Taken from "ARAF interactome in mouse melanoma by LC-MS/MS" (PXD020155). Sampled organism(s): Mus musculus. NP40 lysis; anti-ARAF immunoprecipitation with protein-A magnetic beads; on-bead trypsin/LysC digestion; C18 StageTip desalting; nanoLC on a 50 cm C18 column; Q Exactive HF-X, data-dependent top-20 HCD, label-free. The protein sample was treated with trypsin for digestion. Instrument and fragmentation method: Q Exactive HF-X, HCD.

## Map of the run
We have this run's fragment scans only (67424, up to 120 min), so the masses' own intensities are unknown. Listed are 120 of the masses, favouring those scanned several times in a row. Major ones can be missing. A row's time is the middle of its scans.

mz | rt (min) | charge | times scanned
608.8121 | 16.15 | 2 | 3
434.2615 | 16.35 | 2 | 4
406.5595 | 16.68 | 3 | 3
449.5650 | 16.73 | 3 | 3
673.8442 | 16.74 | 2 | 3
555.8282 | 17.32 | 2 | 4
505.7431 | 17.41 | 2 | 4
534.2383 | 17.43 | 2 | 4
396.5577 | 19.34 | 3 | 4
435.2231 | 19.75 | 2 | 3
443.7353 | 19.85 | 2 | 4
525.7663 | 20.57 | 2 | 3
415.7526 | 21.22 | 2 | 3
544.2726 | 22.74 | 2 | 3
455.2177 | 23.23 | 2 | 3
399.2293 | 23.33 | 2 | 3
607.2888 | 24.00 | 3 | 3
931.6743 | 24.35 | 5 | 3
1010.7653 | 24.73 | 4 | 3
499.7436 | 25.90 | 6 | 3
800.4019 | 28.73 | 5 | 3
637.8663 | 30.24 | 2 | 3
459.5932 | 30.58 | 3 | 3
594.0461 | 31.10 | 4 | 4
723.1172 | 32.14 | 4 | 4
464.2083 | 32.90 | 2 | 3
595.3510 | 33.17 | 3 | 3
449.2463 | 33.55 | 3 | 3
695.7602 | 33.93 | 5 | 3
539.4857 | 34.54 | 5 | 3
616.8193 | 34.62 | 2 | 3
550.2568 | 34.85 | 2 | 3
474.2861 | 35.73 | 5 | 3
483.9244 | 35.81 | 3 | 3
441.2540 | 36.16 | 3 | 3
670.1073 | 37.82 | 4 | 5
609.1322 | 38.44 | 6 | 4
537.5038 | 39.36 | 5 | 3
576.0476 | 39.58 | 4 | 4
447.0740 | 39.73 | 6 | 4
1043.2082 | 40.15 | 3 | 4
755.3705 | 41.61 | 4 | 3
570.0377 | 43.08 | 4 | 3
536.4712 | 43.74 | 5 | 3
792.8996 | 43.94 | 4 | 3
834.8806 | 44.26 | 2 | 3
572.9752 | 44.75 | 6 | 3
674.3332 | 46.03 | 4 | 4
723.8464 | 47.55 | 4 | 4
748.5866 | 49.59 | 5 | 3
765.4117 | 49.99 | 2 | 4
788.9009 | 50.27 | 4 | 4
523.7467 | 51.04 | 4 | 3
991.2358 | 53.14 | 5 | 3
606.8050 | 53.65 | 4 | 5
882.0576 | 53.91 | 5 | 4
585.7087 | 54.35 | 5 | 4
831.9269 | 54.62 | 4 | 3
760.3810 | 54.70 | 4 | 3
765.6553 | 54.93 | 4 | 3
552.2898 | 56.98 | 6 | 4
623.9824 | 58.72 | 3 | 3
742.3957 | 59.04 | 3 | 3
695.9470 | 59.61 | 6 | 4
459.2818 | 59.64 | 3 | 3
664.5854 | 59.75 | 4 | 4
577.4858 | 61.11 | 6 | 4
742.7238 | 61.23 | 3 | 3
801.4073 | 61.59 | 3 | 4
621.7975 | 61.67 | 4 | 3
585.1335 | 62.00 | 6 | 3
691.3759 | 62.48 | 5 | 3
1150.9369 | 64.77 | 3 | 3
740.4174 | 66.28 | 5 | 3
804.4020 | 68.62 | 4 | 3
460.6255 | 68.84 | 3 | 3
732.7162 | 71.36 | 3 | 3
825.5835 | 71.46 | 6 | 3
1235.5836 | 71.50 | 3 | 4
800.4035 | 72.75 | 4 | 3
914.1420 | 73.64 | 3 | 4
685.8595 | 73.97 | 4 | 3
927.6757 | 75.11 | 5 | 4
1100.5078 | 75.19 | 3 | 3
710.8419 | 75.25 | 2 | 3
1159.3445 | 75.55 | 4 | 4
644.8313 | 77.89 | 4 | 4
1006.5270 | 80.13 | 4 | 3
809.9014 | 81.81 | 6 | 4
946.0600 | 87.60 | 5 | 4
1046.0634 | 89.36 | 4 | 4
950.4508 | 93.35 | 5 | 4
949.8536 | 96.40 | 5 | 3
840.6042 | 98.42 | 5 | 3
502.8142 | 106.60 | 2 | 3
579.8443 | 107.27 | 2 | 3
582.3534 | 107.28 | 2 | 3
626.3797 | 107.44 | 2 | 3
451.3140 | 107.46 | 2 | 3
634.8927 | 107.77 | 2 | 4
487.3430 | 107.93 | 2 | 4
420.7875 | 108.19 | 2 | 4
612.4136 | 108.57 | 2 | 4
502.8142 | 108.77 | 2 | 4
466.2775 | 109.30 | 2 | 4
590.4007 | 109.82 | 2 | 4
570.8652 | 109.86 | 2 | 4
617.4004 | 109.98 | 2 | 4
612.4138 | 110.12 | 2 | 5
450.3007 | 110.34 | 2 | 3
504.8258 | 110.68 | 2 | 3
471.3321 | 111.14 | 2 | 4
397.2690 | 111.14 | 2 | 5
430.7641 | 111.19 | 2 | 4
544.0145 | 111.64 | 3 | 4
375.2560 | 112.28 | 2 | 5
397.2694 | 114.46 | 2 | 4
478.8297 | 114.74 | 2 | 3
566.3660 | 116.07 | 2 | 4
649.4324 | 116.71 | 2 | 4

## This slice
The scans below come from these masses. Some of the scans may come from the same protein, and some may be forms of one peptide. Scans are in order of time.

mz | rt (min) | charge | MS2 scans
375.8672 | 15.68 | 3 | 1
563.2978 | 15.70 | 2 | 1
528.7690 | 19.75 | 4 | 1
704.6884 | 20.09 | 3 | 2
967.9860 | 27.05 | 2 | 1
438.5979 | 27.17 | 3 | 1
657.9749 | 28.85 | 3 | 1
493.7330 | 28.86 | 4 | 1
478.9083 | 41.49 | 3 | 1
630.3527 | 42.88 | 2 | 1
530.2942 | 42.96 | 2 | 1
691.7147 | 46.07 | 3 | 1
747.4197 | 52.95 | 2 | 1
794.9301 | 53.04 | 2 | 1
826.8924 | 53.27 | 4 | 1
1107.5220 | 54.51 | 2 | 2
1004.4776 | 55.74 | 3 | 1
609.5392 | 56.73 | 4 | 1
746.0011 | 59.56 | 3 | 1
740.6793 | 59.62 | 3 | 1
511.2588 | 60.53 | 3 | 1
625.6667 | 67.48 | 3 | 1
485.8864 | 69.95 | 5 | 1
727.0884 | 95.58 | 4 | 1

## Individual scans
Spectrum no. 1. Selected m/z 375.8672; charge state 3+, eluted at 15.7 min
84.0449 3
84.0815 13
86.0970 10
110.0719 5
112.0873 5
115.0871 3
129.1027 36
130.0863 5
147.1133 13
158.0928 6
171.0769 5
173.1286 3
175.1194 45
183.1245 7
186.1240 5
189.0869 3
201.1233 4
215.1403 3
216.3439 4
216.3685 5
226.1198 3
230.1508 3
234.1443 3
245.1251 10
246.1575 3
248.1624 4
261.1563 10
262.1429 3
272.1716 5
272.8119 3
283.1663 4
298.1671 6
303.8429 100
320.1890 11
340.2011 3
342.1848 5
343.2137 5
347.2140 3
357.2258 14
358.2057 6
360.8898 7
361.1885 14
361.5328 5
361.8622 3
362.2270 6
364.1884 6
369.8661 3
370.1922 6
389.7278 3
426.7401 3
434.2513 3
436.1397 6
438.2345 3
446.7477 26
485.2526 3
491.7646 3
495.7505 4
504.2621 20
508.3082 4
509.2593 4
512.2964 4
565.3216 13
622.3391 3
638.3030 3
Top candidate: TDNRPRNPR (0.85); else something else (0.15)
Source protein: Fragile X messenger ribonucleoprotein 1 (Fmr1, P35922)
Explained peaks:
  112.0873 Imm-R-NH3
  158.0928 y(1)-NH3
  175.1194 y(1)
  189.0869 a(2)
  272.1716 y(2)
  303.8429 y(7)^3
  320.1890 y(5)^2
  342.1848 y(8)^3
  369.8661 parent-H2O^3
  370.1922 parent-NH3^3
  389.7278 y(6)-NH3^2
  446.7477 y(7)-NH3^2
  504.2621 y(8)-NH3^2
  622.3391 y(5)-NH3

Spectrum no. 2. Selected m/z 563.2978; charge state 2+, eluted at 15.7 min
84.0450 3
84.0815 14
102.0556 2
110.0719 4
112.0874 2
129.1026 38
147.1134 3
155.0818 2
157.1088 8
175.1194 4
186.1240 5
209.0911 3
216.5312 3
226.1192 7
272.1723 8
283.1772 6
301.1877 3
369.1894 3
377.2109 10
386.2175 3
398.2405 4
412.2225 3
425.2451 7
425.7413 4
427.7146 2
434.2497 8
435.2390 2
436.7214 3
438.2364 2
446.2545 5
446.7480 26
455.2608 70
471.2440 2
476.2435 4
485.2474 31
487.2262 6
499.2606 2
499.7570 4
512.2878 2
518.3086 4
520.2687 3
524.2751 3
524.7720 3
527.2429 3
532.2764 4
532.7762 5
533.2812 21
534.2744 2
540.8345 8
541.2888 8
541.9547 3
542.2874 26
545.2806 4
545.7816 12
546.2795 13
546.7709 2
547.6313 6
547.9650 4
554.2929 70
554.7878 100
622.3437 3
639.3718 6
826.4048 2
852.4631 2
Top candidate: TDNRPRNPR (0.99)
Source protein: Fragile X messenger ribonucleoprotein 1 (Fmr1, P35922)
Explained peaks:
  112.0874 Imm-R-NH3
  157.1088 y(1)-H2O
  175.1194 y(1)
  272.1723 y(2)
  369.1894 y(3)-NH3
  386.2175 y(3)
  398.2405 y(6)^2
  427.7146 b(7)^2
  446.7480 y(7)-NH3^2
  455.2608 y(7)^2
  476.2435 b(8)^2
  487.2262 b(4)
  554.2929 parent-H2O^2
  554.7878 parent-NH3^2
  622.3437 y(5)-NH3
  639.3718 y(5)

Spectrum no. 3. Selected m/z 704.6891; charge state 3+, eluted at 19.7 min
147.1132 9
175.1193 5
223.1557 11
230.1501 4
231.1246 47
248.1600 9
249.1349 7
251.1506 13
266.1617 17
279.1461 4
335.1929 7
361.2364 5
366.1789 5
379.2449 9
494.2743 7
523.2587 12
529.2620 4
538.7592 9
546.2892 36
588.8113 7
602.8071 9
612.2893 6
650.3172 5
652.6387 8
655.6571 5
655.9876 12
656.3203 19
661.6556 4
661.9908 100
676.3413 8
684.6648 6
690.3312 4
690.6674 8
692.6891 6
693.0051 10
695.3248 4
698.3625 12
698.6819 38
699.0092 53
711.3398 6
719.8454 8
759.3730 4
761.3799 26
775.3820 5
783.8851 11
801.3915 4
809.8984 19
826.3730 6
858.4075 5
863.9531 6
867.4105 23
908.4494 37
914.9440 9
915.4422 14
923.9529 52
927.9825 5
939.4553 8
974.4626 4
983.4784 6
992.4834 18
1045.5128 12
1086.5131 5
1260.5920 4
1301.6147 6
Top candidate: KHLDTKENTHFSQPNSTK (0.99)
Source protein: Fragile X messenger ribonucleoprotein 1 (Fmr1, P35922)
Explained peaks:
  147.1132 y(1)
  223.1557 int(HL-CO)
  230.1501 y(2)-H2O
  248.1600 y(2)
  249.1349 b(2)-NH3
  251.1506 int(HL)
  266.1617 b(2)
  335.1929 y(3)
  361.2364 b(3)-H2O
  366.1789 int(HLD)
  379.2449 b(3)
  494.2743 b(4)
  523.2587 y(9)^2
  529.2620 y(5)-NH3
  546.2892 y(5)
  602.8071 b(10)^2
  661.9908 y(17)^3
  676.3413 b(11)^2
  695.3248 y(12)^2
  698.6819 parent-H2O^3
  699.0092 parent-NH3^3
  711.3398 b(12)-NH3^2
  759.3730 y(13)^2
  761.3799 y(7)
  775.3820 b(13)-NH3^2
  783.8851 b(13)^2
  801.3915 y(14)-NH3^2
  809.8984 y(14)^2
  858.4075 y(15)-H2O^2
  867.4105 y(15)^2
  908.4494 y(8)
  914.9440 y(16)-H2O^2
  915.4422 y(16)-NH3^2
  923.9529 y(16)^2
  974.4626 b(17)-H2O^2
  983.4784 b(17)^2
  992.4834 y(17)^2
  1045.5128 y(9)
  1260.5920 y(11)

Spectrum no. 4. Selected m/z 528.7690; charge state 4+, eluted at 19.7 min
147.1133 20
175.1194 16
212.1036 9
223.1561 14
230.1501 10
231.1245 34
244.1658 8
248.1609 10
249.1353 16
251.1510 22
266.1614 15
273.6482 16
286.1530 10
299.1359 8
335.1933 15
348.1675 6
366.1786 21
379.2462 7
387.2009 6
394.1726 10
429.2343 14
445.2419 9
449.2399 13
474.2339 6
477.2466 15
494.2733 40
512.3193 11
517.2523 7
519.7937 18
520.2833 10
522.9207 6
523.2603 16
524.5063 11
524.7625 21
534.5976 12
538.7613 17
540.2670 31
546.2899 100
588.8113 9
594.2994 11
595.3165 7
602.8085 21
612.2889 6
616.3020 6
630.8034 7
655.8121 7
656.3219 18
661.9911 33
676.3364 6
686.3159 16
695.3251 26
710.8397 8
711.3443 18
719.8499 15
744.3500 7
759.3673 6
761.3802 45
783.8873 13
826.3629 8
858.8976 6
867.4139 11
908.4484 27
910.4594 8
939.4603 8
Same neutral mass as scan 3, at another charge and at about the same time. Recurring here: that scan's y(5), y(7), y(8), y(9)^2, y(12)^2, y(13)^2, y(15)^2 and y(17)^3.
Top candidate: KHLDTKENTHFSQPNSTK (0.99)
Source protein: Fragile X messenger ribonucleoprotein 1 (Fmr1, P35922)
Explained peaks:
  147.1133 y(1)
  212.1036 int(PN)
  223.1561 int(HL-CO)
  230.1501 y(2)-H2O
  248.1609 y(2)
  249.1353 b(2)-NH3
  251.1510 int(HL)
  266.1614 b(2)
  273.6482 y(5)^2
  299.1359 int(PNS)
  335.1933 y(3)
  366.1786 int(HLD)
  379.2462 b(3)
  449.2399 y(4)
  477.2466 b(4)-NH3
  494.2733 b(4)
  523.2603 y(9)^2
  524.5063 parent-NH3^4
  540.2670 y(14)^3
  546.2899 y(5)
  594.2994 b(10)-NH3^2
  595.3165 b(5)
  602.8085 b(10)^2
  616.3020 y(16)^3
  630.8034 y(11)^2
  661.9911 y(17)^3
  676.3364 b(11)^2
  686.3159 y(12)-H2O^2
  695.3251 y(12)^2
  711.3443 b(12)-NH3^2
  744.3500 y(7)-NH3
  759.3673 y(13)^2
  761.3802 y(7)
  783.8873 b(13)^2
  858.8976 y(15)-NH3^2
  867.4139 y(15)^2
  908.4484 y(8)

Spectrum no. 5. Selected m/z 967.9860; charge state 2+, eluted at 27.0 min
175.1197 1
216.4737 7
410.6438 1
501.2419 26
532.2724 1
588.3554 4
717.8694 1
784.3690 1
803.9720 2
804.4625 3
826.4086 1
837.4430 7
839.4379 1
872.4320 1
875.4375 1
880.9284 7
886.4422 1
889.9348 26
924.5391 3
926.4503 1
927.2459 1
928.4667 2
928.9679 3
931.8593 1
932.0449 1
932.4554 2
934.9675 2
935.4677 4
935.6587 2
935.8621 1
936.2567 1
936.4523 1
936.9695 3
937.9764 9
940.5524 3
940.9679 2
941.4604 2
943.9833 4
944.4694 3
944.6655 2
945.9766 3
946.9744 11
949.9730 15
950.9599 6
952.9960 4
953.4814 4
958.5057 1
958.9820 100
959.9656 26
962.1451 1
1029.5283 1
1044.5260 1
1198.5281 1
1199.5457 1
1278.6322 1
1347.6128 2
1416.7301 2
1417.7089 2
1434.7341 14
Top candidate: GRTADGSLQSASSEGSRLR (0.90)
Source protein: Fragile X messenger ribonucleoprotein 1 (Fmr1, P35922)
Explained peaks:
  175.1197 y(1)
  501.2419 b(5)
  588.3554 y(5)
  717.8694 y(14)^2
  872.4320 b(18)-NH3^2
  880.9284 b(18)^2
  886.4422 b(9)
  958.9820 parent-H2O^2
  1044.5260 b(11)
  1347.6128 b(14)
  1416.7301 y(14)-H2O
  1417.7089 y(14)-NH3
  1434.7341 y(14)

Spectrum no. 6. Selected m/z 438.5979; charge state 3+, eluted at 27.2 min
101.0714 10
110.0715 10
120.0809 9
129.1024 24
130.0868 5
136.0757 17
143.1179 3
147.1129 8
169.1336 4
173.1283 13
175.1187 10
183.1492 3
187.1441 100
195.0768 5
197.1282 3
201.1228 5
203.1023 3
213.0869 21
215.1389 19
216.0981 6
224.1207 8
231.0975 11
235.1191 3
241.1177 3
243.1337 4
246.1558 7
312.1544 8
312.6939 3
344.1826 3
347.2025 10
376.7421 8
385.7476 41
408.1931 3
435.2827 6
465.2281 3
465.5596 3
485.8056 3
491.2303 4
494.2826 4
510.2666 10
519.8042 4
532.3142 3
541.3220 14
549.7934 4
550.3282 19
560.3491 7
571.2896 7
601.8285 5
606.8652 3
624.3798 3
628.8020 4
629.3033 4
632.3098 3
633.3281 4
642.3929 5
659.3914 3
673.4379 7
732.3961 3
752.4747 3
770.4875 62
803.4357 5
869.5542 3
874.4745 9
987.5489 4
Top candidate: TLETVPLERKK (0.99)
Source protein: Heterogeneous nuclear ribonucleoproteins A2/B1 (Hnrnpa2b1, O88569)
Explained peaks:
  129.1024 y(1)-H2O
  130.0868 y(1)-NH3
  147.1129 y(1)
  187.1441 a(2)
  197.1282 b(2)-H2O
  203.1023 int(ET-CO)
  213.0869 int(ET-H2O)
  215.1389 b(2)
  231.0975 int(ET)
  243.1337 int(LE)
  344.1826 b(3)
  376.7421 y(6)-H2O^2
  385.7476 y(6)^2
  435.2827 y(7)^2
  485.8056 y(8)^2
  541.3220 y(9)-H2O^2
  550.3282 y(9)^2
  560.3491 y(4)
  606.8652 y(10)^2
  624.3798 int(PLERK)
  673.4379 y(5)
  752.4747 y(6)-H2O
  770.4875 y(6)
  869.5542 y(7)
Further peaks fit a co-eluting peptide: ISQLAAVNRESK/3 at m/z 439.25, with b(2) 201.1228, y(5) 633.3281, y(6) 732.3961, y(7) 803.4357, y(8) 874.4745

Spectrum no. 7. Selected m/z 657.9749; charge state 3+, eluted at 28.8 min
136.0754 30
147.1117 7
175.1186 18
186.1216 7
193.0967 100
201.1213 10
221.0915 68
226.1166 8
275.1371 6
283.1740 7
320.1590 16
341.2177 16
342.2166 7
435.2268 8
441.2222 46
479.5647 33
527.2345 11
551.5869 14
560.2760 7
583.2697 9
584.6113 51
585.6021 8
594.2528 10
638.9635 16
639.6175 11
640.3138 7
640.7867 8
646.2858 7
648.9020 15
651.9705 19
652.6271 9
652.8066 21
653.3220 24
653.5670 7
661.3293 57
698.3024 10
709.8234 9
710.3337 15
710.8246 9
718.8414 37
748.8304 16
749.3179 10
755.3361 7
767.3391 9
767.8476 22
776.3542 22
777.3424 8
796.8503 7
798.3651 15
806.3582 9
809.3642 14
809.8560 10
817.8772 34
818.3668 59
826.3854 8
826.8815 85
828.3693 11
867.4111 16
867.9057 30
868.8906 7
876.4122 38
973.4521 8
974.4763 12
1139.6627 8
Top candidate: GYVTDDGQGMGRGSRPYR (0.90)
Source protein: Fragile X messenger ribonucleoprotein 1 (Fmr1, P35922)
Explained peaks:
  136.0754 Imm-Y
  175.1186 y(1)
  193.0967 a(2)
  201.1213 int(VT)
  221.0915 b(2)
  320.1590 b(3)
  551.5869 y(15)^3
  560.2760 y(10)-NH3^2
  584.6113 y(16)^3
  638.9635 y(17)^3
  651.9705 parent-H2O^3
  661.3293 y(12)^2
  710.3337 y(13)-NH3^2
  718.8414 y(13)^2
  767.8476 y(14)-NH3^2
  776.3542 y(14)^2
  818.3668 y(15)-NH3^2
  826.8815 y(15)^2
  867.4111 y(16)-H2O^2
  867.9057 y(16)-NH3^2
  876.4122 y(16)^2

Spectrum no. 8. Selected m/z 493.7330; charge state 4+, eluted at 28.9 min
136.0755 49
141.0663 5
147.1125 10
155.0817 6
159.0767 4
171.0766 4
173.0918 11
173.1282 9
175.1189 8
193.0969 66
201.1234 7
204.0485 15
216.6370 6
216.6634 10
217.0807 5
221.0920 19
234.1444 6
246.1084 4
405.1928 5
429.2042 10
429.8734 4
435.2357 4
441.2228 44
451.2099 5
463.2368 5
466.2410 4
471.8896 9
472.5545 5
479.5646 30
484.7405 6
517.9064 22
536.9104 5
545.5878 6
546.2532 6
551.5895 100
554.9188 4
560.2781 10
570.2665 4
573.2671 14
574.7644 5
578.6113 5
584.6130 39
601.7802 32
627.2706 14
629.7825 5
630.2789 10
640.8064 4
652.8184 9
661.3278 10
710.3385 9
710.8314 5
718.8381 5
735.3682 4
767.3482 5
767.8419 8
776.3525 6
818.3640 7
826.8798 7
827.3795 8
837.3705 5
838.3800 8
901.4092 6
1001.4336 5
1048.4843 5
Same neutral mass as scan 7, in a different charge state and at about the same time. Recurring here: scan 7's b(2), y(1), y(12)^2, y(13)^2, y(14)^2, y(15)^2, y(15)^3 and y(16)^3.
Top candidate: GYVTDDGQGMGRGSRPYR (0.90)
Source protein: Fragile X messenger ribonucleoprotein 1 (Fmr1, P35922)
Explained peaks:
  136.0755 Imm-Y
  173.1282 int(VT-CO)
  175.1189 y(1)
  193.0969 a(2)
  201.1234 int(VT)
  217.0807 int(TD)
  221.0920 b(2)
  435.2357 y(3)
  441.2228 y(12)^3
  466.2410 y(8)-NH3^2
  479.5646 y(13)^3
  517.9064 y(14)^3
  545.5878 b(16)^3
  551.5895 y(15)^3
  560.2781 y(10)-NH3^2
  584.6130 y(16)^3
  652.8184 y(12)-NH3^2
  661.3278 y(12)^2
  718.8381 y(13)^2
  767.3482 y(14)-H2O^2
  767.8419 y(14)-NH3^2
  776.3525 y(14)^2
  818.3640 y(15)-NH3^2
  826.8798 y(15)^2
  827.3795 y(15)^2 M+1

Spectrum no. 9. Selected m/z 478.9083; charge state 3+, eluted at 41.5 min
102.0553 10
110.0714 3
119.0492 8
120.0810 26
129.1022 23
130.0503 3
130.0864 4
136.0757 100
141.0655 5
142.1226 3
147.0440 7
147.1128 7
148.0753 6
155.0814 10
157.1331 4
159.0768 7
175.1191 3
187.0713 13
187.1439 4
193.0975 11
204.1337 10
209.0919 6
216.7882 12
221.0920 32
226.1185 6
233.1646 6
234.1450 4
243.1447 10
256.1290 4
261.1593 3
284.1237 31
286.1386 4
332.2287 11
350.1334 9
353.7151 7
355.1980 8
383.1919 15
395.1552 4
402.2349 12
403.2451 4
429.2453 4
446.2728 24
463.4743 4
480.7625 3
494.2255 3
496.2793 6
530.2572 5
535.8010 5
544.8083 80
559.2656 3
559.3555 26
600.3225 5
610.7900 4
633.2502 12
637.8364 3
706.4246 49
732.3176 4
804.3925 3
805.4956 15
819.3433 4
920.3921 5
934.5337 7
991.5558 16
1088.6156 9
Top candidate: LTDCVVMRDPASK (0.90)
Source protein: Heterogeneous nuclear ribonucleoproteins A2/B1 (Hnrnpa2b1, O88569)
Explained peaks:
  129.1022 y(1)-H2O
  130.0864 y(1)-NH3
  147.1128 y(1)
  187.1439 a(2)
  234.1450 y(2)
  402.2349 y(4)
  610.7900 y(11)^2

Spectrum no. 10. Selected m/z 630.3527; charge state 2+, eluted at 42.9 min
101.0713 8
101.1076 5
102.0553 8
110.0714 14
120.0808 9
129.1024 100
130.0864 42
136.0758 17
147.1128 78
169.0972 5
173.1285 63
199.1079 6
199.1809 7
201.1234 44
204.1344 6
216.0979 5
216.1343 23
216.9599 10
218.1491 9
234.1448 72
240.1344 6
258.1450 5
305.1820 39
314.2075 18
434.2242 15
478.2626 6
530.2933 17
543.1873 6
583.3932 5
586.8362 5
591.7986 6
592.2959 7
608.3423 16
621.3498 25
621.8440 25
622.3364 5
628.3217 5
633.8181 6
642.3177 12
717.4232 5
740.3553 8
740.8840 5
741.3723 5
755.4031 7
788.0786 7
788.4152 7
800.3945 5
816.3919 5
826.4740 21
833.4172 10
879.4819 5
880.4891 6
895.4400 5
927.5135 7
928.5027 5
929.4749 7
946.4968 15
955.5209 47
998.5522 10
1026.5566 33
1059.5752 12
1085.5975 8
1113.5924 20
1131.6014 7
Top candidate: SLILRNEEASK (0.99)
Source protein: Fragile X messenger ribonucleoprotein 1 (Fmr1, P35922)
Explained peaks:
  101.1076 Imm-K
  102.0553 Imm-E
  129.1024 y(1)-H2O
  130.0864 y(1)-NH3
  147.1128 y(1)
  173.1285 a(2)
  201.1234 b(2)
  216.1343 y(2)-H2O
  234.1448 y(2)
  305.1820 y(3)
  314.2075 b(3)
  434.2242 y(4)
  478.2626 b(8)^2
  530.2933 y(9)^2
  583.3932 b(5)
  586.8362 y(10)^2
  621.3498 parent-H2O^2
  621.8440 parent-NH3^2
  816.3919 y(7)-NH3
  826.4740 b(7)
  833.4172 y(7)
  929.4749 y(8)-NH3
  946.4968 y(8)
  955.5209 b(8)
  1026.5566 b(9)
  1059.5752 y(9)
  1085.5975 a(10)
  1113.5924 b(10)

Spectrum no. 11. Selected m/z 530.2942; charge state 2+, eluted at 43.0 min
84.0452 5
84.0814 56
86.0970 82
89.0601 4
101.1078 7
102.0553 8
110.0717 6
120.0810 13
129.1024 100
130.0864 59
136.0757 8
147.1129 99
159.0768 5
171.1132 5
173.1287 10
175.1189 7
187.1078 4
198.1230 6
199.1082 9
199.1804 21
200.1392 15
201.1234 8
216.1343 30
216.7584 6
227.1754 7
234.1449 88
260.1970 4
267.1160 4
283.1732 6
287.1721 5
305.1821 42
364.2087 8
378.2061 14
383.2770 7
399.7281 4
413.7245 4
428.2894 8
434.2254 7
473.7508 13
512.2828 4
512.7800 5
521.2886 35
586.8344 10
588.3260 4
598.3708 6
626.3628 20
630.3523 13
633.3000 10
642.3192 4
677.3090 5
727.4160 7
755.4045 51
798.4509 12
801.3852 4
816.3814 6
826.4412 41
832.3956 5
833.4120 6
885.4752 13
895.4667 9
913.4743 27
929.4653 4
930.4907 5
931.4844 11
Relative to scan 10, this peptide measures about 200.12 Da lighter. The peaks in common include that scan's y(1), y(2), y(3), y(4) and y(7). Moved by the same mass, divided by the ion's charge: that scan's b(5) to 383.2770 (b(3) here), b(7) to 626.3628 (b(5) here), b(8) to 755.4045 (b(6) here), b(8)^2 to 378.2061 (b(6)^2 here), b(9) to 826.4412 (b(7) here).
Top candidate: ILRNEEASK (0.99)
Source protein: Fragile X messenger ribonucleoprotein 1 (Fmr1, P35922)
Explained peaks:
  84.0452 Imm-E-H2O
  84.0814 Imm-K-NH3
  86.0970 Imm-L/I
  101.1078 Imm-K
  102.0553 Imm-E
  129.1024 y(1)-H2O
  130.0864 y(1)-NH3
  147.1129 y(1)
  159.0768 int(AS)
  199.1804 a(2)
  216.1343 y(2)-H2O
  227.1754 b(2)
  234.1449 y(2)
  287.1721 y(3)-H2O
  305.1821 y(3)
  378.2061 b(6)^2
  383.2770 b(3)
  413.7245 b(7)^2
  434.2254 y(4)
  473.7508 y(8)^2
  521.2886 parent-H2O^2
  598.3708 a(5)
  626.3628 b(5)
  677.3090 y(6)
  755.4045 b(6)
  798.4509 a(7)
  816.3814 y(7)-NH3
  826.4412 b(7)
  833.4120 y(7)
  885.4752 a(8)
  895.4667 b(8)-H2O
  913.4743 b(8)
  929.4653 y(8)-NH3

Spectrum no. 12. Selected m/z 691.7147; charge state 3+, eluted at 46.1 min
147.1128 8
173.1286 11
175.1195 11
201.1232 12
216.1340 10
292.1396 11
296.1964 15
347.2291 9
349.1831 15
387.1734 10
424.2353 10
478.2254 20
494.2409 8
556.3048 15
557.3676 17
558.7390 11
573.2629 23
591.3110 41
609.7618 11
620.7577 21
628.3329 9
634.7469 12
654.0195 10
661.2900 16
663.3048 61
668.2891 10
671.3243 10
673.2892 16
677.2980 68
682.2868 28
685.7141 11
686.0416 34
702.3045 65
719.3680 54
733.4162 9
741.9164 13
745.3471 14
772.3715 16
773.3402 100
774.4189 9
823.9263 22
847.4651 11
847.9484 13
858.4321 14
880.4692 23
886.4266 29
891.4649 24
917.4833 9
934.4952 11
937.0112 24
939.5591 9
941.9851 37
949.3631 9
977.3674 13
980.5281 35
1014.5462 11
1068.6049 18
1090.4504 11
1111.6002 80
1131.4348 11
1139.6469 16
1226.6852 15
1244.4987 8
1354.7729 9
Top candidate: LSLILRNEEASKQLESSR (0.99)
Source protein: Fragile X messenger ribonucleoprotein 1 (Fmr1, P35922)
Explained peaks:
  173.1286 a(2)
  175.1195 y(1)
  201.1232 b(2)
  296.1964 b(3)-H2O
  349.1831 y(3)
  424.2353 y(7)^2
  478.2254 y(4)
  591.3110 y(5)
  654.0195 y(17)^3
  685.7141 parent-H2O^3
  686.0416 parent-NH3^3
  719.3680 y(6)
  741.9164 b(13)^2
  823.9263 y(14)^2
  847.4651 y(7)
  880.4692 y(15)^2
  934.4952 y(8)
  937.0112 y(16)^2
  939.5591 b(8)
  980.5281 y(17)^2
  1068.6049 b(9)
  1139.6469 b(10)
  1226.6852 b(11)
  1354.7729 b(12)

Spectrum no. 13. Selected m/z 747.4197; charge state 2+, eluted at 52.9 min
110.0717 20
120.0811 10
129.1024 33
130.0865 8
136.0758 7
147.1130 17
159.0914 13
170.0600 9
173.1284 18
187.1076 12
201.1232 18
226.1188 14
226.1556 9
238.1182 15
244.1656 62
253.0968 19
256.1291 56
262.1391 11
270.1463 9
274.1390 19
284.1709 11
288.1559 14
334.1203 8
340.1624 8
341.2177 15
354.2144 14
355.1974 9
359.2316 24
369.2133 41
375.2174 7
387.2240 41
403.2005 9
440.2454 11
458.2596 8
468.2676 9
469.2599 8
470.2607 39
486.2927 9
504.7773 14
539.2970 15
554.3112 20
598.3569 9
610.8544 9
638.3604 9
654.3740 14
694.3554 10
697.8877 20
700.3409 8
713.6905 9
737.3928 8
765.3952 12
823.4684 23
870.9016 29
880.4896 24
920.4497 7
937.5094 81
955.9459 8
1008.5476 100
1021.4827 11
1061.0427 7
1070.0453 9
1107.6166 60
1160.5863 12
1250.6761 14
Top candidate: VSSIVAGGPQKPEPK (0.99)
Source protein: Fragile X messenger ribonucleoprotein 1 (Fmr1, P35922)
Explained peaks:
  129.1024 y(1)-H2O
  130.0865 y(1)-NH3
  147.1130 y(1)
  173.1284 int(SI-CO)
  187.1076 b(2)
  201.1232 int(SI)
  226.1188 int(PQ)
  226.1556 y(2)-H2O
  244.1656 y(2)
  256.1291 b(3)-H2O
  270.1463 int(SSI-H2O)
  274.1390 b(3)
  288.1559 int(SSI)
  340.1624 int(GGPQ)
  341.2177 int(IVAG)
  354.2144 int(PQK)
  355.1974 y(3)-H2O
  359.2316 a(4)
  369.2133 b(4)-H2O
  387.2240 b(4)
  469.2599 y(9)^2
  470.2607 y(4)
  486.2927 b(5)
  504.7773 y(10)^2
  554.3112 y(11)^2
  598.3569 y(5)
  610.8544 y(12)^2
  654.3740 y(13)^2
  697.8877 y(14)^2
  823.4684 y(7)
  880.4896 y(8)
  937.5094 y(9)
  1008.5476 y(10)
  1107.6166 y(11)
  1250.6761 b(13)

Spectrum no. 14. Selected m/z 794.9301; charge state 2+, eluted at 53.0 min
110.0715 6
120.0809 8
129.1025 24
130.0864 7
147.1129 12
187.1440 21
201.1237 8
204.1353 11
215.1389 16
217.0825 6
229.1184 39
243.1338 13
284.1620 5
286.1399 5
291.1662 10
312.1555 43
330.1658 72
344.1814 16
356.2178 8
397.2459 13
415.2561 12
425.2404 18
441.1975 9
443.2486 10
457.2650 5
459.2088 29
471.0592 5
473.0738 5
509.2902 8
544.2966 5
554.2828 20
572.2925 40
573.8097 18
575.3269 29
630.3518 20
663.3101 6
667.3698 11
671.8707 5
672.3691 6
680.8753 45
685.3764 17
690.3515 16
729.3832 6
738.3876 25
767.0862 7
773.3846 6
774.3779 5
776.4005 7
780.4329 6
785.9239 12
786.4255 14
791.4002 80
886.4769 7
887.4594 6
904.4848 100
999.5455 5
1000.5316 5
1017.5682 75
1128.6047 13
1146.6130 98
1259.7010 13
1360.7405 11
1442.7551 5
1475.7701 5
Top candidate: IDTIEIITDRQSGK (0.99)
Source protein: Heterogeneous nuclear ribonucleoproteins A2/B1 (Hnrnpa2b1, O88569)
Explained peaks:
  129.1025 y(1)-H2O
  130.0864 y(1)-NH3
  147.1129 y(1)
  187.1440 int(TI-CO)
  201.1237 a(2)
  204.1353 y(2)
  215.1389 int(TI)
  217.0825 int(DT)
  229.1184 b(2)
  243.1338 int(IE)
  291.1662 y(3)
  312.1555 b(3)-H2O
  330.1658 b(3)
  344.1814 int(TIE)
  356.2178 int(IEI)
  415.2561 a(4)
  425.2404 b(4)-H2O
  443.2486 b(4)
  457.2650 int(TIEI)
  459.2088 int(DTIE)
  509.2902 y(9)^2
  544.2966 a(5)
  554.2828 b(5)-H2O
  572.2925 b(5)
  573.8097 y(10)^2
  575.3269 y(5)
  630.3518 y(11)^2
  667.3698 b(6)-H2O
  671.8707 y(12)-H2O^2
  672.3691 y(12)-H2O^2 M+1
  680.8753 y(12)^2
  685.3764 b(6)
  690.3515 y(6)
  729.3832 y(13)-H2O^2
  738.3876 y(13)^2
  773.3846 y(7)-H2O
  774.3779 y(7)-NH3
  785.9239 parent-H2O^2
  786.4255 parent-H2O^2 M+1
  791.4002 y(7)
  886.4769 y(8)-H2O
  887.4594 y(8)-NH3
  904.4848 y(8)
  1017.5682 y(9)
  1128.6047 y(10)-H2O
  1146.6130 y(10)
  1259.7010 y(11)
  1360.7405 y(12)
  1442.7551 b(13)
  1475.7701 y(13)

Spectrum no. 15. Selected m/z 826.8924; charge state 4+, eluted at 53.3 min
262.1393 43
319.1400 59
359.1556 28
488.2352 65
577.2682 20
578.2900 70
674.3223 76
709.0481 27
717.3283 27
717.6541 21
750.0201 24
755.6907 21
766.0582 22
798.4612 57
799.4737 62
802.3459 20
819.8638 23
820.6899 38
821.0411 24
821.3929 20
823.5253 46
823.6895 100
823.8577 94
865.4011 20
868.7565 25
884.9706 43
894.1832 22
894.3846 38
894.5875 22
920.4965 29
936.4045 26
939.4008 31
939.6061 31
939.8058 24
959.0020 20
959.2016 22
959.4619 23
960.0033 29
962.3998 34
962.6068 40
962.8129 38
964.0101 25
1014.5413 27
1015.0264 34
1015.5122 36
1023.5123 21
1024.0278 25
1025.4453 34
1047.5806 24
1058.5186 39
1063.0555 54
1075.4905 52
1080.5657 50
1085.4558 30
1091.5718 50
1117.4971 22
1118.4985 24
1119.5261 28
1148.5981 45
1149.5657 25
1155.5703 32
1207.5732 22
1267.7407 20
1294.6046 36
Top candidate: VRIEAENEKSVPQEEEIMPPSSLPSNNSR + a calcium ion in place of two protons (+37.947 Da) (site open) (0.40); else something else (0.60)
Source protein: Fragile X messenger ribonucleoprotein 1 (Fmr1, P35922), if the peptide is right
Explained peaks:
  577.2682 y(5)
  578.2900 y(11)^2
  674.3223 y(6)
  717.3283 b(18)^3
  1025.4453 y(18)^2
  1058.5186 y(10)
  1075.4905 b(18)^2
  1118.4985 y(20)^2
  1155.5703 y(11)

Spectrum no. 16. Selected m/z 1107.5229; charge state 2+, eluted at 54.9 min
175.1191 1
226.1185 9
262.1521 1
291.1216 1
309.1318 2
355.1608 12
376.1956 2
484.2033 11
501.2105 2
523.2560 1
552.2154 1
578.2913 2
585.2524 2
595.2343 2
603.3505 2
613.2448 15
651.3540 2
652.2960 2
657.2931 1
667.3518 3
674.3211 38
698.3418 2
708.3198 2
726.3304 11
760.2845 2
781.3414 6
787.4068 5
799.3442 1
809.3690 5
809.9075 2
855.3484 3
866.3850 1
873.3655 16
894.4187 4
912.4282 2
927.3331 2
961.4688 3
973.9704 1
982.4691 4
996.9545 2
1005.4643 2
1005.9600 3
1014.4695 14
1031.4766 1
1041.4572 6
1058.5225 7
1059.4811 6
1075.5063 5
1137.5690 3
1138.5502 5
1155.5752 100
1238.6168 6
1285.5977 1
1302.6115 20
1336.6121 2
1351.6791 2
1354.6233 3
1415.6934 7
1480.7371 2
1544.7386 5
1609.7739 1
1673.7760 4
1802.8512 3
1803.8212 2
Top candidate: SVPQEEEIM(+15.99)PPSSLPSNNSR (0.99)
Source protein: Fragile X messenger ribonucleoprotein 1 (Fmr1, P35922)
Explained peaks:
  175.1191 y(1)
  226.1185 int(PQ)
  262.1521 y(2)
  355.1608 int(PQE)
  376.1956 y(3)
  484.2033 int(PQEE)
  523.2560 b(5)-H2O
  578.2913 y(11)^2
  613.2448 int(PQEEE)
  652.2960 b(6)-H2O
  657.2931 y(6)-NH3
  674.3211 y(6)
  726.3304 int(PQEEEI)
  781.3414 b(7)-H2O
  787.4068 y(7)
  799.3442 b(7)
  894.4187 b(8)-H2O
  912.4282 b(8)
  961.4688 y(9)
  982.4691 y(18)-CH4SO^2
  1005.4643 y(18)-H2O^2
  1005.9600 y(18)-NH3^2
  1014.4695 y(18)^2
  1041.4572 b(9)-H2O
  1058.5225 y(10)
  1137.5690 y(11)-H2O
  1138.5502 y(11)-NH3
  1155.5752 y(11)
  1238.6168 y(12)-CH4SO
  1302.6115 y(12)
  1415.6934 y(13)
  1480.7371 y(14)-CH4SO
  1544.7386 y(14)
  1609.7739 y(15)-CH4SO
  1673.7760 y(15)

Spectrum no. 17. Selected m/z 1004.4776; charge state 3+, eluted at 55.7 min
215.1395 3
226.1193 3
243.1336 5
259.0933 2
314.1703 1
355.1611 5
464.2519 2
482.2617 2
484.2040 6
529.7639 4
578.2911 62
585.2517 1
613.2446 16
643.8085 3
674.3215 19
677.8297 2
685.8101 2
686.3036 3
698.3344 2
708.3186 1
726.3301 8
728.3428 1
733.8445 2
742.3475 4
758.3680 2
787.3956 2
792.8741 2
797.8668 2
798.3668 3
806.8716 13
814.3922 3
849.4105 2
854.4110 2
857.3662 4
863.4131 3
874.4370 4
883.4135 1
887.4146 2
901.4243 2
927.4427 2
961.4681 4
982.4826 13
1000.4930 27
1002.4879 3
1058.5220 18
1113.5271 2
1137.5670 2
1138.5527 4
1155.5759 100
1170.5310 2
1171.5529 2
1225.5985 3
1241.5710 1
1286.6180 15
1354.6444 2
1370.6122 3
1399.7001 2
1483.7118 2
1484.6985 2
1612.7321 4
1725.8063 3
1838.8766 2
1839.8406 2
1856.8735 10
Relative to scan 16, the neutral mass is about 797.38 Da heavier. Recurring here: that scan's y(6), y(9), y(10), y(11) and y(11)^2.
Top candidate: IEAENEKSVPQEEEIMPPSSLPSNNSR (0.99)
Source protein: Fragile X messenger ribonucleoprotein 1 (Fmr1, P35922)
Explained peaks:
  215.1395 a(2)
  226.1193 int(PQ)
  243.1336 b(2)
  259.0933 int(EE)
  314.1703 b(3)
  355.1611 int(PQE)
  482.2617 int(PPSSL)
  484.2040 int(PQEE)
  529.7639 y(10)^2
  578.2911 y(11)^2
  613.2446 int(PQEEE)
  643.8085 y(12)^2
  674.3215 y(6)
  677.8297 b(12)^2
  686.3036 b(6)
  726.3301 int(PQEEEI)
  742.3475 b(13)^2
  797.8668 b(14)-H2O^2
  798.3668 b(14)-H2O^2 M+1
  806.8716 b(14)^2
  814.3922 b(7)
  854.4110 b(15)-H2O^2
  863.4131 b(15)^2
  874.4370 y(8)
  883.4135 b(8)-H2O
  901.4243 b(8)
  961.4681 y(9)
  982.4826 b(9)-H2O
  1000.4930 b(9)
  1058.5220 y(10)
  1137.5670 y(11)-H2O
  1138.5527 y(11)-NH3
  1155.5759 y(11)
  1225.5985 b(11)
  1286.6180 y(12)
  1354.6444 b(12)
  1399.7001 y(13)
  1612.7321 b(14)
  1725.8063 b(15)
  1839.8406 b(16)-NH3
  1856.8735 b(16)

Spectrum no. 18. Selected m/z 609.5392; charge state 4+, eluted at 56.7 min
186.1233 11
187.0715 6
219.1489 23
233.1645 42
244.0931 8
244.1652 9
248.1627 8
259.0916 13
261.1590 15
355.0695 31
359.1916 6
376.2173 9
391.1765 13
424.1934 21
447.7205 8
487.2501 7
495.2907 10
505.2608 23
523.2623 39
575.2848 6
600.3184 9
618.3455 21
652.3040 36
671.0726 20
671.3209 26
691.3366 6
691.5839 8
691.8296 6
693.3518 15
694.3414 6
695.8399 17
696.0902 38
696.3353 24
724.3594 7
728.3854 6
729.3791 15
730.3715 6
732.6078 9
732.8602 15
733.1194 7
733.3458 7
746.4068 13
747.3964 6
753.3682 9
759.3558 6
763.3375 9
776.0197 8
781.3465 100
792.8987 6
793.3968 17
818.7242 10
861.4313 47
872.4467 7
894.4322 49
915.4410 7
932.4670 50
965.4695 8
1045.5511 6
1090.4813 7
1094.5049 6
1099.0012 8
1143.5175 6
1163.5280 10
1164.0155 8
Top candidate: not identified
Part of the spectrum fits: HSQAVEELADQLEQTK/3 at m/z 609.30, with y(2) 248.1627, y(3) 376.2173, b(4) 424.1934, y(4) 505.2608, b(5) 523.2623, y(5) 618.3455, b(6) 652.3040, y(6) 746.4068, b(7) 781.3465, y(7) 861.4313, b(8) 894.4322, y(8) 932.4670, b(9) 965.4695, y(9) 1045.5511

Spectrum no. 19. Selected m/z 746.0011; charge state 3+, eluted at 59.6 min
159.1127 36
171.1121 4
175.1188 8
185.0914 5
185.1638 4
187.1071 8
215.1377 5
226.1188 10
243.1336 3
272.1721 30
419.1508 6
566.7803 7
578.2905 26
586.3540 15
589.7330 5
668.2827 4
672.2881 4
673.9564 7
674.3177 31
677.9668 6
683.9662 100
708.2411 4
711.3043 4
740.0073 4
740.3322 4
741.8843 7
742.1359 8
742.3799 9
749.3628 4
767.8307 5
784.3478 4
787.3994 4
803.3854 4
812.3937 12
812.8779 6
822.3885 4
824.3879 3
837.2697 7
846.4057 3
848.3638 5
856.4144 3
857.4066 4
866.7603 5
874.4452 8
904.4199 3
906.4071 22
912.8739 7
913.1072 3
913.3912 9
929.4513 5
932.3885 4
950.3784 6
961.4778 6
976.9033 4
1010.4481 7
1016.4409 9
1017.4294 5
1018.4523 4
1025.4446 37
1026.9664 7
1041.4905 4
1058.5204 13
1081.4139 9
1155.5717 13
Relative to scan 16, this peptide measures about 21.95 Da heavier. Recurring here: that scan's y(1), y(6), y(7), y(9), y(10), y(11) and y(11)^2. Shifted by that mass, divided by the ion's charge: scan 16's y(18)^2 to 1025.4446.
Top candidate: SVPQEEEIMPPSSLPSNNSR with a calcium ion in place of two protons (+37.947 Da); the site is not settled (0.90)
Source protein: Fragile X messenger ribonucleoprotein 1 (Fmr1, P35922)
Explained peaks:
  159.1127 a(2)
  175.1188 y(1)
  185.0914 int(PS)
  187.1071 b(2)
  215.1377 int(EI-CO)
  226.1188 int(PQ)
  243.1336 int(EI)
  578.2905 y(11)^2
  674.3177 y(6)
  683.9662 y(18)^3
  708.2411 b(6)
  740.0073 parent-H2O^3
  740.3322 parent-NH3^3
  787.3994 y(7)
  848.3638 y(15)^2
  856.4144 y(8)-H2O
  857.4066 y(8)-NH3
  874.4452 y(8)
  912.8739 y(16)^2
  950.3784 b(8)
  961.4778 y(9)
  976.9033 y(17)^2
  1016.4409 y(18)-H2O^2
  1025.4446 y(18)^2
  1041.4905 y(10)-NH3
  1058.5204 y(10)
  1081.4139 b(9)
  1155.5717 y(11)

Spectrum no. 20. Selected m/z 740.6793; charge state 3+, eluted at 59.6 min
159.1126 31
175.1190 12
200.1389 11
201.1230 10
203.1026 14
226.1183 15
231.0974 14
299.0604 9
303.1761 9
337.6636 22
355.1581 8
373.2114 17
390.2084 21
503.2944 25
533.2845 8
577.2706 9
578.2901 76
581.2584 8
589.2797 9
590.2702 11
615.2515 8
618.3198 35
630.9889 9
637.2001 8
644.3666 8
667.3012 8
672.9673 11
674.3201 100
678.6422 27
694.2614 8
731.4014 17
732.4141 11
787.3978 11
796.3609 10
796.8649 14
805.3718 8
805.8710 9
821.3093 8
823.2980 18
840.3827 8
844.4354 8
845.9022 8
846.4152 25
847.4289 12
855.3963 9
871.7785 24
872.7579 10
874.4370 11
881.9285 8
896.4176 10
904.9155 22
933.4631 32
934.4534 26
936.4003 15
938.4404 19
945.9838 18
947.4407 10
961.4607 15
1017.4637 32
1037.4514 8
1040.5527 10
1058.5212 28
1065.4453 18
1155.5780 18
Compared with scan 16, this peptide measures about 5.98 Da heavier. Shared peaks include scan 16's y(1), y(6), y(7), y(9), y(10), y(11) and y(11)^2. Shifted by that mass, divided by the ion's charge: scan 16's y(18)^2 to 1017.4637.
Top candidate: SVPQEEEIMPPSSLPSNNSR and a sodium ion in place of a proton (+21.982 Da), position not fixed by the fragments (0.90)
Source protein: Fragile X messenger ribonucleoprotein 1 (Fmr1, P35922)
Explained peaks:
  159.1126 a(2)
  175.1190 y(1)
  337.6636 y(6)^2
  355.1581 int(PQE)
  577.2706 y(5)
  578.2901 y(11)^2
  674.3201 y(6)
  678.6422 y(18)^3
  787.3978 y(7)
  840.3827 y(15)^2
  874.4370 y(8)
  904.9155 y(16)^2
  961.4607 y(9)
  1017.4637 y(18)^2
  1037.4514 a(9)
  1058.5212 y(10)
  1065.4453 b(9)
  1155.5780 y(11)

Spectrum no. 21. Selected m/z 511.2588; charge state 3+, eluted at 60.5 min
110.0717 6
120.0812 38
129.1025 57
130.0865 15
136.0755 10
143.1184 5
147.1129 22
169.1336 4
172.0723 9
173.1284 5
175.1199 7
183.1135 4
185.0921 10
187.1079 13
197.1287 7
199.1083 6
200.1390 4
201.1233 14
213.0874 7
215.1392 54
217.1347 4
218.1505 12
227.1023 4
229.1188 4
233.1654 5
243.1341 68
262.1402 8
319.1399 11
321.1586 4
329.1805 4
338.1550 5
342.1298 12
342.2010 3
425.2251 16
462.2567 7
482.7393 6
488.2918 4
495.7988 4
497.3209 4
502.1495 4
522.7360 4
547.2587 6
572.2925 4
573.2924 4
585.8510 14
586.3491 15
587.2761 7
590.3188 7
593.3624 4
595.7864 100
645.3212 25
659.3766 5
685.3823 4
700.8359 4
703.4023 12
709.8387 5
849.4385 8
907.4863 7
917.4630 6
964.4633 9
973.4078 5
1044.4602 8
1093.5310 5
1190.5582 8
Top candidate: LEVPEDLRQMCAK (0.99)
Source protein: Fragile X messenger ribonucleoprotein 1 (Fmr1, P35922)
Explained peaks:
  129.1025 y(1)-H2O
  130.0865 y(1)-NH3
  147.1129 y(1)
  169.1336 int(VP-CO)
  197.1287 int(VP)
  199.1083 int(PE-CO)
  200.1390 y(2)-H2O
  201.1233 y(2)-NH3
  215.1392 a(2)
  218.1505 y(2)
  227.1023 int(PE)
  229.1188 int(EV)
  243.1341 b(2)
  321.1586 y(3)
  342.1298 int(PED)
  342.2010 b(3)
  425.2251 y(7)^2
  482.7393 y(8)^2
  547.2587 y(9)^2
  587.2761 y(10)-NH3^2
  595.7864 y(10)^2
  645.3212 y(11)^2
  700.8359 y(12)-H2O^2
  709.8387 y(12)^2
  849.4385 y(7)
  964.4633 y(8)
  1190.5582 y(10)

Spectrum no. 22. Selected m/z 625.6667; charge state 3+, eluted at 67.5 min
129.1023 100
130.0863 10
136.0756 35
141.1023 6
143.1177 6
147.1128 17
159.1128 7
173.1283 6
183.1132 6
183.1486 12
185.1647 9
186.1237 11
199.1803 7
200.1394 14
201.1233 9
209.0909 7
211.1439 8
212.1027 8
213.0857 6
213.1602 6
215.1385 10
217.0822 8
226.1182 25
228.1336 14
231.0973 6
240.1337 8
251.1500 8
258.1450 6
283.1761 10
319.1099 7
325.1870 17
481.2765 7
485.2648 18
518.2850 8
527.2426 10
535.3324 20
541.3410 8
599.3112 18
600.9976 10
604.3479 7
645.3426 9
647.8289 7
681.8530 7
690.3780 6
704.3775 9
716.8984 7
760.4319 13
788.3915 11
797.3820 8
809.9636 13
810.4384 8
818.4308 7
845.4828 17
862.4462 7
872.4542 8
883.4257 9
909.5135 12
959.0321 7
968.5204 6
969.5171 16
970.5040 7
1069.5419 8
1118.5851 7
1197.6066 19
Top candidate: KEKPDSVDGLQPLVN(-17.03)GVP (0.35); else something else (0.65)
Source protein: Fragile X messenger ribonucleoprotein 1 (Fmr1, P35922), if the peptide is right
Explained peaks:
  215.1385 y(2)
  240.1337 b(2)-H2O
  258.1450 b(2)
  599.3112 b(11)^2
  647.8289 b(12)^2
  704.3775 b(13)^2
  1069.5419 b(10)
  1197.6066 b(11)

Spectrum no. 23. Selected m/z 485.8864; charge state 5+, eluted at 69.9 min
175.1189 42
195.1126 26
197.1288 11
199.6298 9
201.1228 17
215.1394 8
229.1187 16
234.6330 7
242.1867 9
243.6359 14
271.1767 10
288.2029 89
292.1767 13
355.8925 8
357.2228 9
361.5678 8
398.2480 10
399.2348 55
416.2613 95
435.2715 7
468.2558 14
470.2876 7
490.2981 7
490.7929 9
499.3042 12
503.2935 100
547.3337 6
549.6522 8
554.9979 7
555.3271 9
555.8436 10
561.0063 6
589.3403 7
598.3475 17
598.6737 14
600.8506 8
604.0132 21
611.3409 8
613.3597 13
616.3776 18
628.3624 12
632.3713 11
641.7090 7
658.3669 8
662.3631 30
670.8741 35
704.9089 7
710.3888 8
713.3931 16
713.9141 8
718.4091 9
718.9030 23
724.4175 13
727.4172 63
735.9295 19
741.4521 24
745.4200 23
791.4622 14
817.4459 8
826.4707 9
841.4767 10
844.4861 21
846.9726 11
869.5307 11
Top candidate: not identified

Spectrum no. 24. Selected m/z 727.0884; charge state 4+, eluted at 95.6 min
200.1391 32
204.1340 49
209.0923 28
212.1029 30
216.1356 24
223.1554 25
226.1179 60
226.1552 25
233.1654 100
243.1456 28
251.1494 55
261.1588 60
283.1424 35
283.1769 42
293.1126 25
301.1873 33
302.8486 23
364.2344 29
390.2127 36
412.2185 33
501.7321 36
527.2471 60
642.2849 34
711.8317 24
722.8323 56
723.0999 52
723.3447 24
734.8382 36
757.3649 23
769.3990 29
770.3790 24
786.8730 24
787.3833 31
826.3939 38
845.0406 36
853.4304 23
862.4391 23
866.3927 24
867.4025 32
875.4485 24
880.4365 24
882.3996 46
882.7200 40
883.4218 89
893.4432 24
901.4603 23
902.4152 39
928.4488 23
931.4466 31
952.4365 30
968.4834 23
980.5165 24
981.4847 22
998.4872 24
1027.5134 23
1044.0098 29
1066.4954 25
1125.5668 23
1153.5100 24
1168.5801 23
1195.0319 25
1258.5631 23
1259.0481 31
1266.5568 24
Top candidate: LFIGGLSFETTEESLRNYYEQWGK + a calcium ion in place of two protons (+37.947 Da) (site open) (0.40); else something else (0.60)
Source protein: Heterogeneous nuclear ribonucleoproteins A2/B1 (Hnrnpa2b1, O88569), if the peptide is right
Explained peaks:
  204.1340 y(2)
  233.1654 a(2)
  243.1456 b(2)-H2O
  261.1588 b(2)
  390.2127 y(3)
  722.8323 parent-NH3^4
  786.8730 y(12)^2
  882.3996 y(22)^3
  952.4365 y(15)^2
  1258.5631 b(21)^2
  1266.5568 y(21)^2

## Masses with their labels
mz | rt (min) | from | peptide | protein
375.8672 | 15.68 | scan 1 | TDNRPRNPR | Fmr1
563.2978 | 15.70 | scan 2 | TDNRPRNPR | Fmr1
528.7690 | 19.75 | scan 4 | KHLDTKENTHFSQPNSTK | Fmr1
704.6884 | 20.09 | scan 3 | KHLDTKENTHFSQPNSTK | Fmr1
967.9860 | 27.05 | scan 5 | GRTADGSLQSASSEGSRLR | Fmr1
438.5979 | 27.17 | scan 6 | TLETVPLERKK | Hnrnpa2b1
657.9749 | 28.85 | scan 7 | GYVTDDGQGMGRGSRPYR | Fmr1
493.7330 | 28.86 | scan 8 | GYVTDDGQGMGRGSRPYR | Fmr1
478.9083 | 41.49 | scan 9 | LTDCVVMRDPASK | Hnrnpa2b1
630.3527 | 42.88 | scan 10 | SLILRNEEASK | Fmr1
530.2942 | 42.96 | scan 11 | ILRNEEASK | Fmr1
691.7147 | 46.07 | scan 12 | LSLILRNEEASKQLESSR | Fmr1
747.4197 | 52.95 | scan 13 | VSSIVAGGPQKPEPK | Fmr1
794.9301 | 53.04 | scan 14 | IDTIEIITDRQSGK | Hnrnpa2b1
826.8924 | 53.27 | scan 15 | VRIEAENEKSVPQEEEIMPPSSLPSNNSR with a calcium ion in place of two protons (+37.947 Da); the site is not settled (only a guess) | Fmr1, if the peptide is right
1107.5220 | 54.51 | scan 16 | SVPQEEEIM(+15.99)PPSSLPSNNSR | Fmr1
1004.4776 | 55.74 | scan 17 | IEAENEKSVPQEEEIMPPSSLPSNNSR | Fmr1
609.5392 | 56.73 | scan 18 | unassigned | -
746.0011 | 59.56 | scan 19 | SVPQEEEIMPPSSLPSNNSR, carrying a calcium ion in place of two protons (+37.947 Da) at an undetermined site | Fmr1
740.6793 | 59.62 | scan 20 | SVPQEEEIMPPSSLPSNNSR plus a sodium ion in place of a proton (+21.982 Da), site not determined | Fmr1
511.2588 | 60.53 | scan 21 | LEVPEDLRQMCAK | Fmr1
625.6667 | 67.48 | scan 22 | KEKPDSVDGLQPLVN(-17.03)GVP (only a guess) | Fmr1, if the peptide is right
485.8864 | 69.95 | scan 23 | unassigned | -
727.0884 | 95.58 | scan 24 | LFIGGLSFETTEESLRNYYEQWGK with a calcium ion in place of two protons (+37.947 Da) (unlocalised) (only a guess) | Hnrnpa2b1, if the peptide is right

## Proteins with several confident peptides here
- Scans 1, 2, 3, 4, 5, 7, 8, 10, 11, 12, 13, 16, 17, 19, 20 and 21: 11 peptides of Fragile X messenger ribonucleoprotein 1 (Fmr1, P35922). These scans cover residues 131-143, 196-213, 318-344, 354-371, 378-392, 459-476, 558-566 and 570-588 of its 614 residues. Scans 15 and 22 may belong here too.
- Scans 6, 9 and 14: 3 peptides of Heterogeneous nuclear ribonucleoproteins A2/B1 (Hnrnpa2b1, O88569). These scans cover residues 4-14, 47-59 and 138-151 of its 353 residues. Scan 24 may belong here too.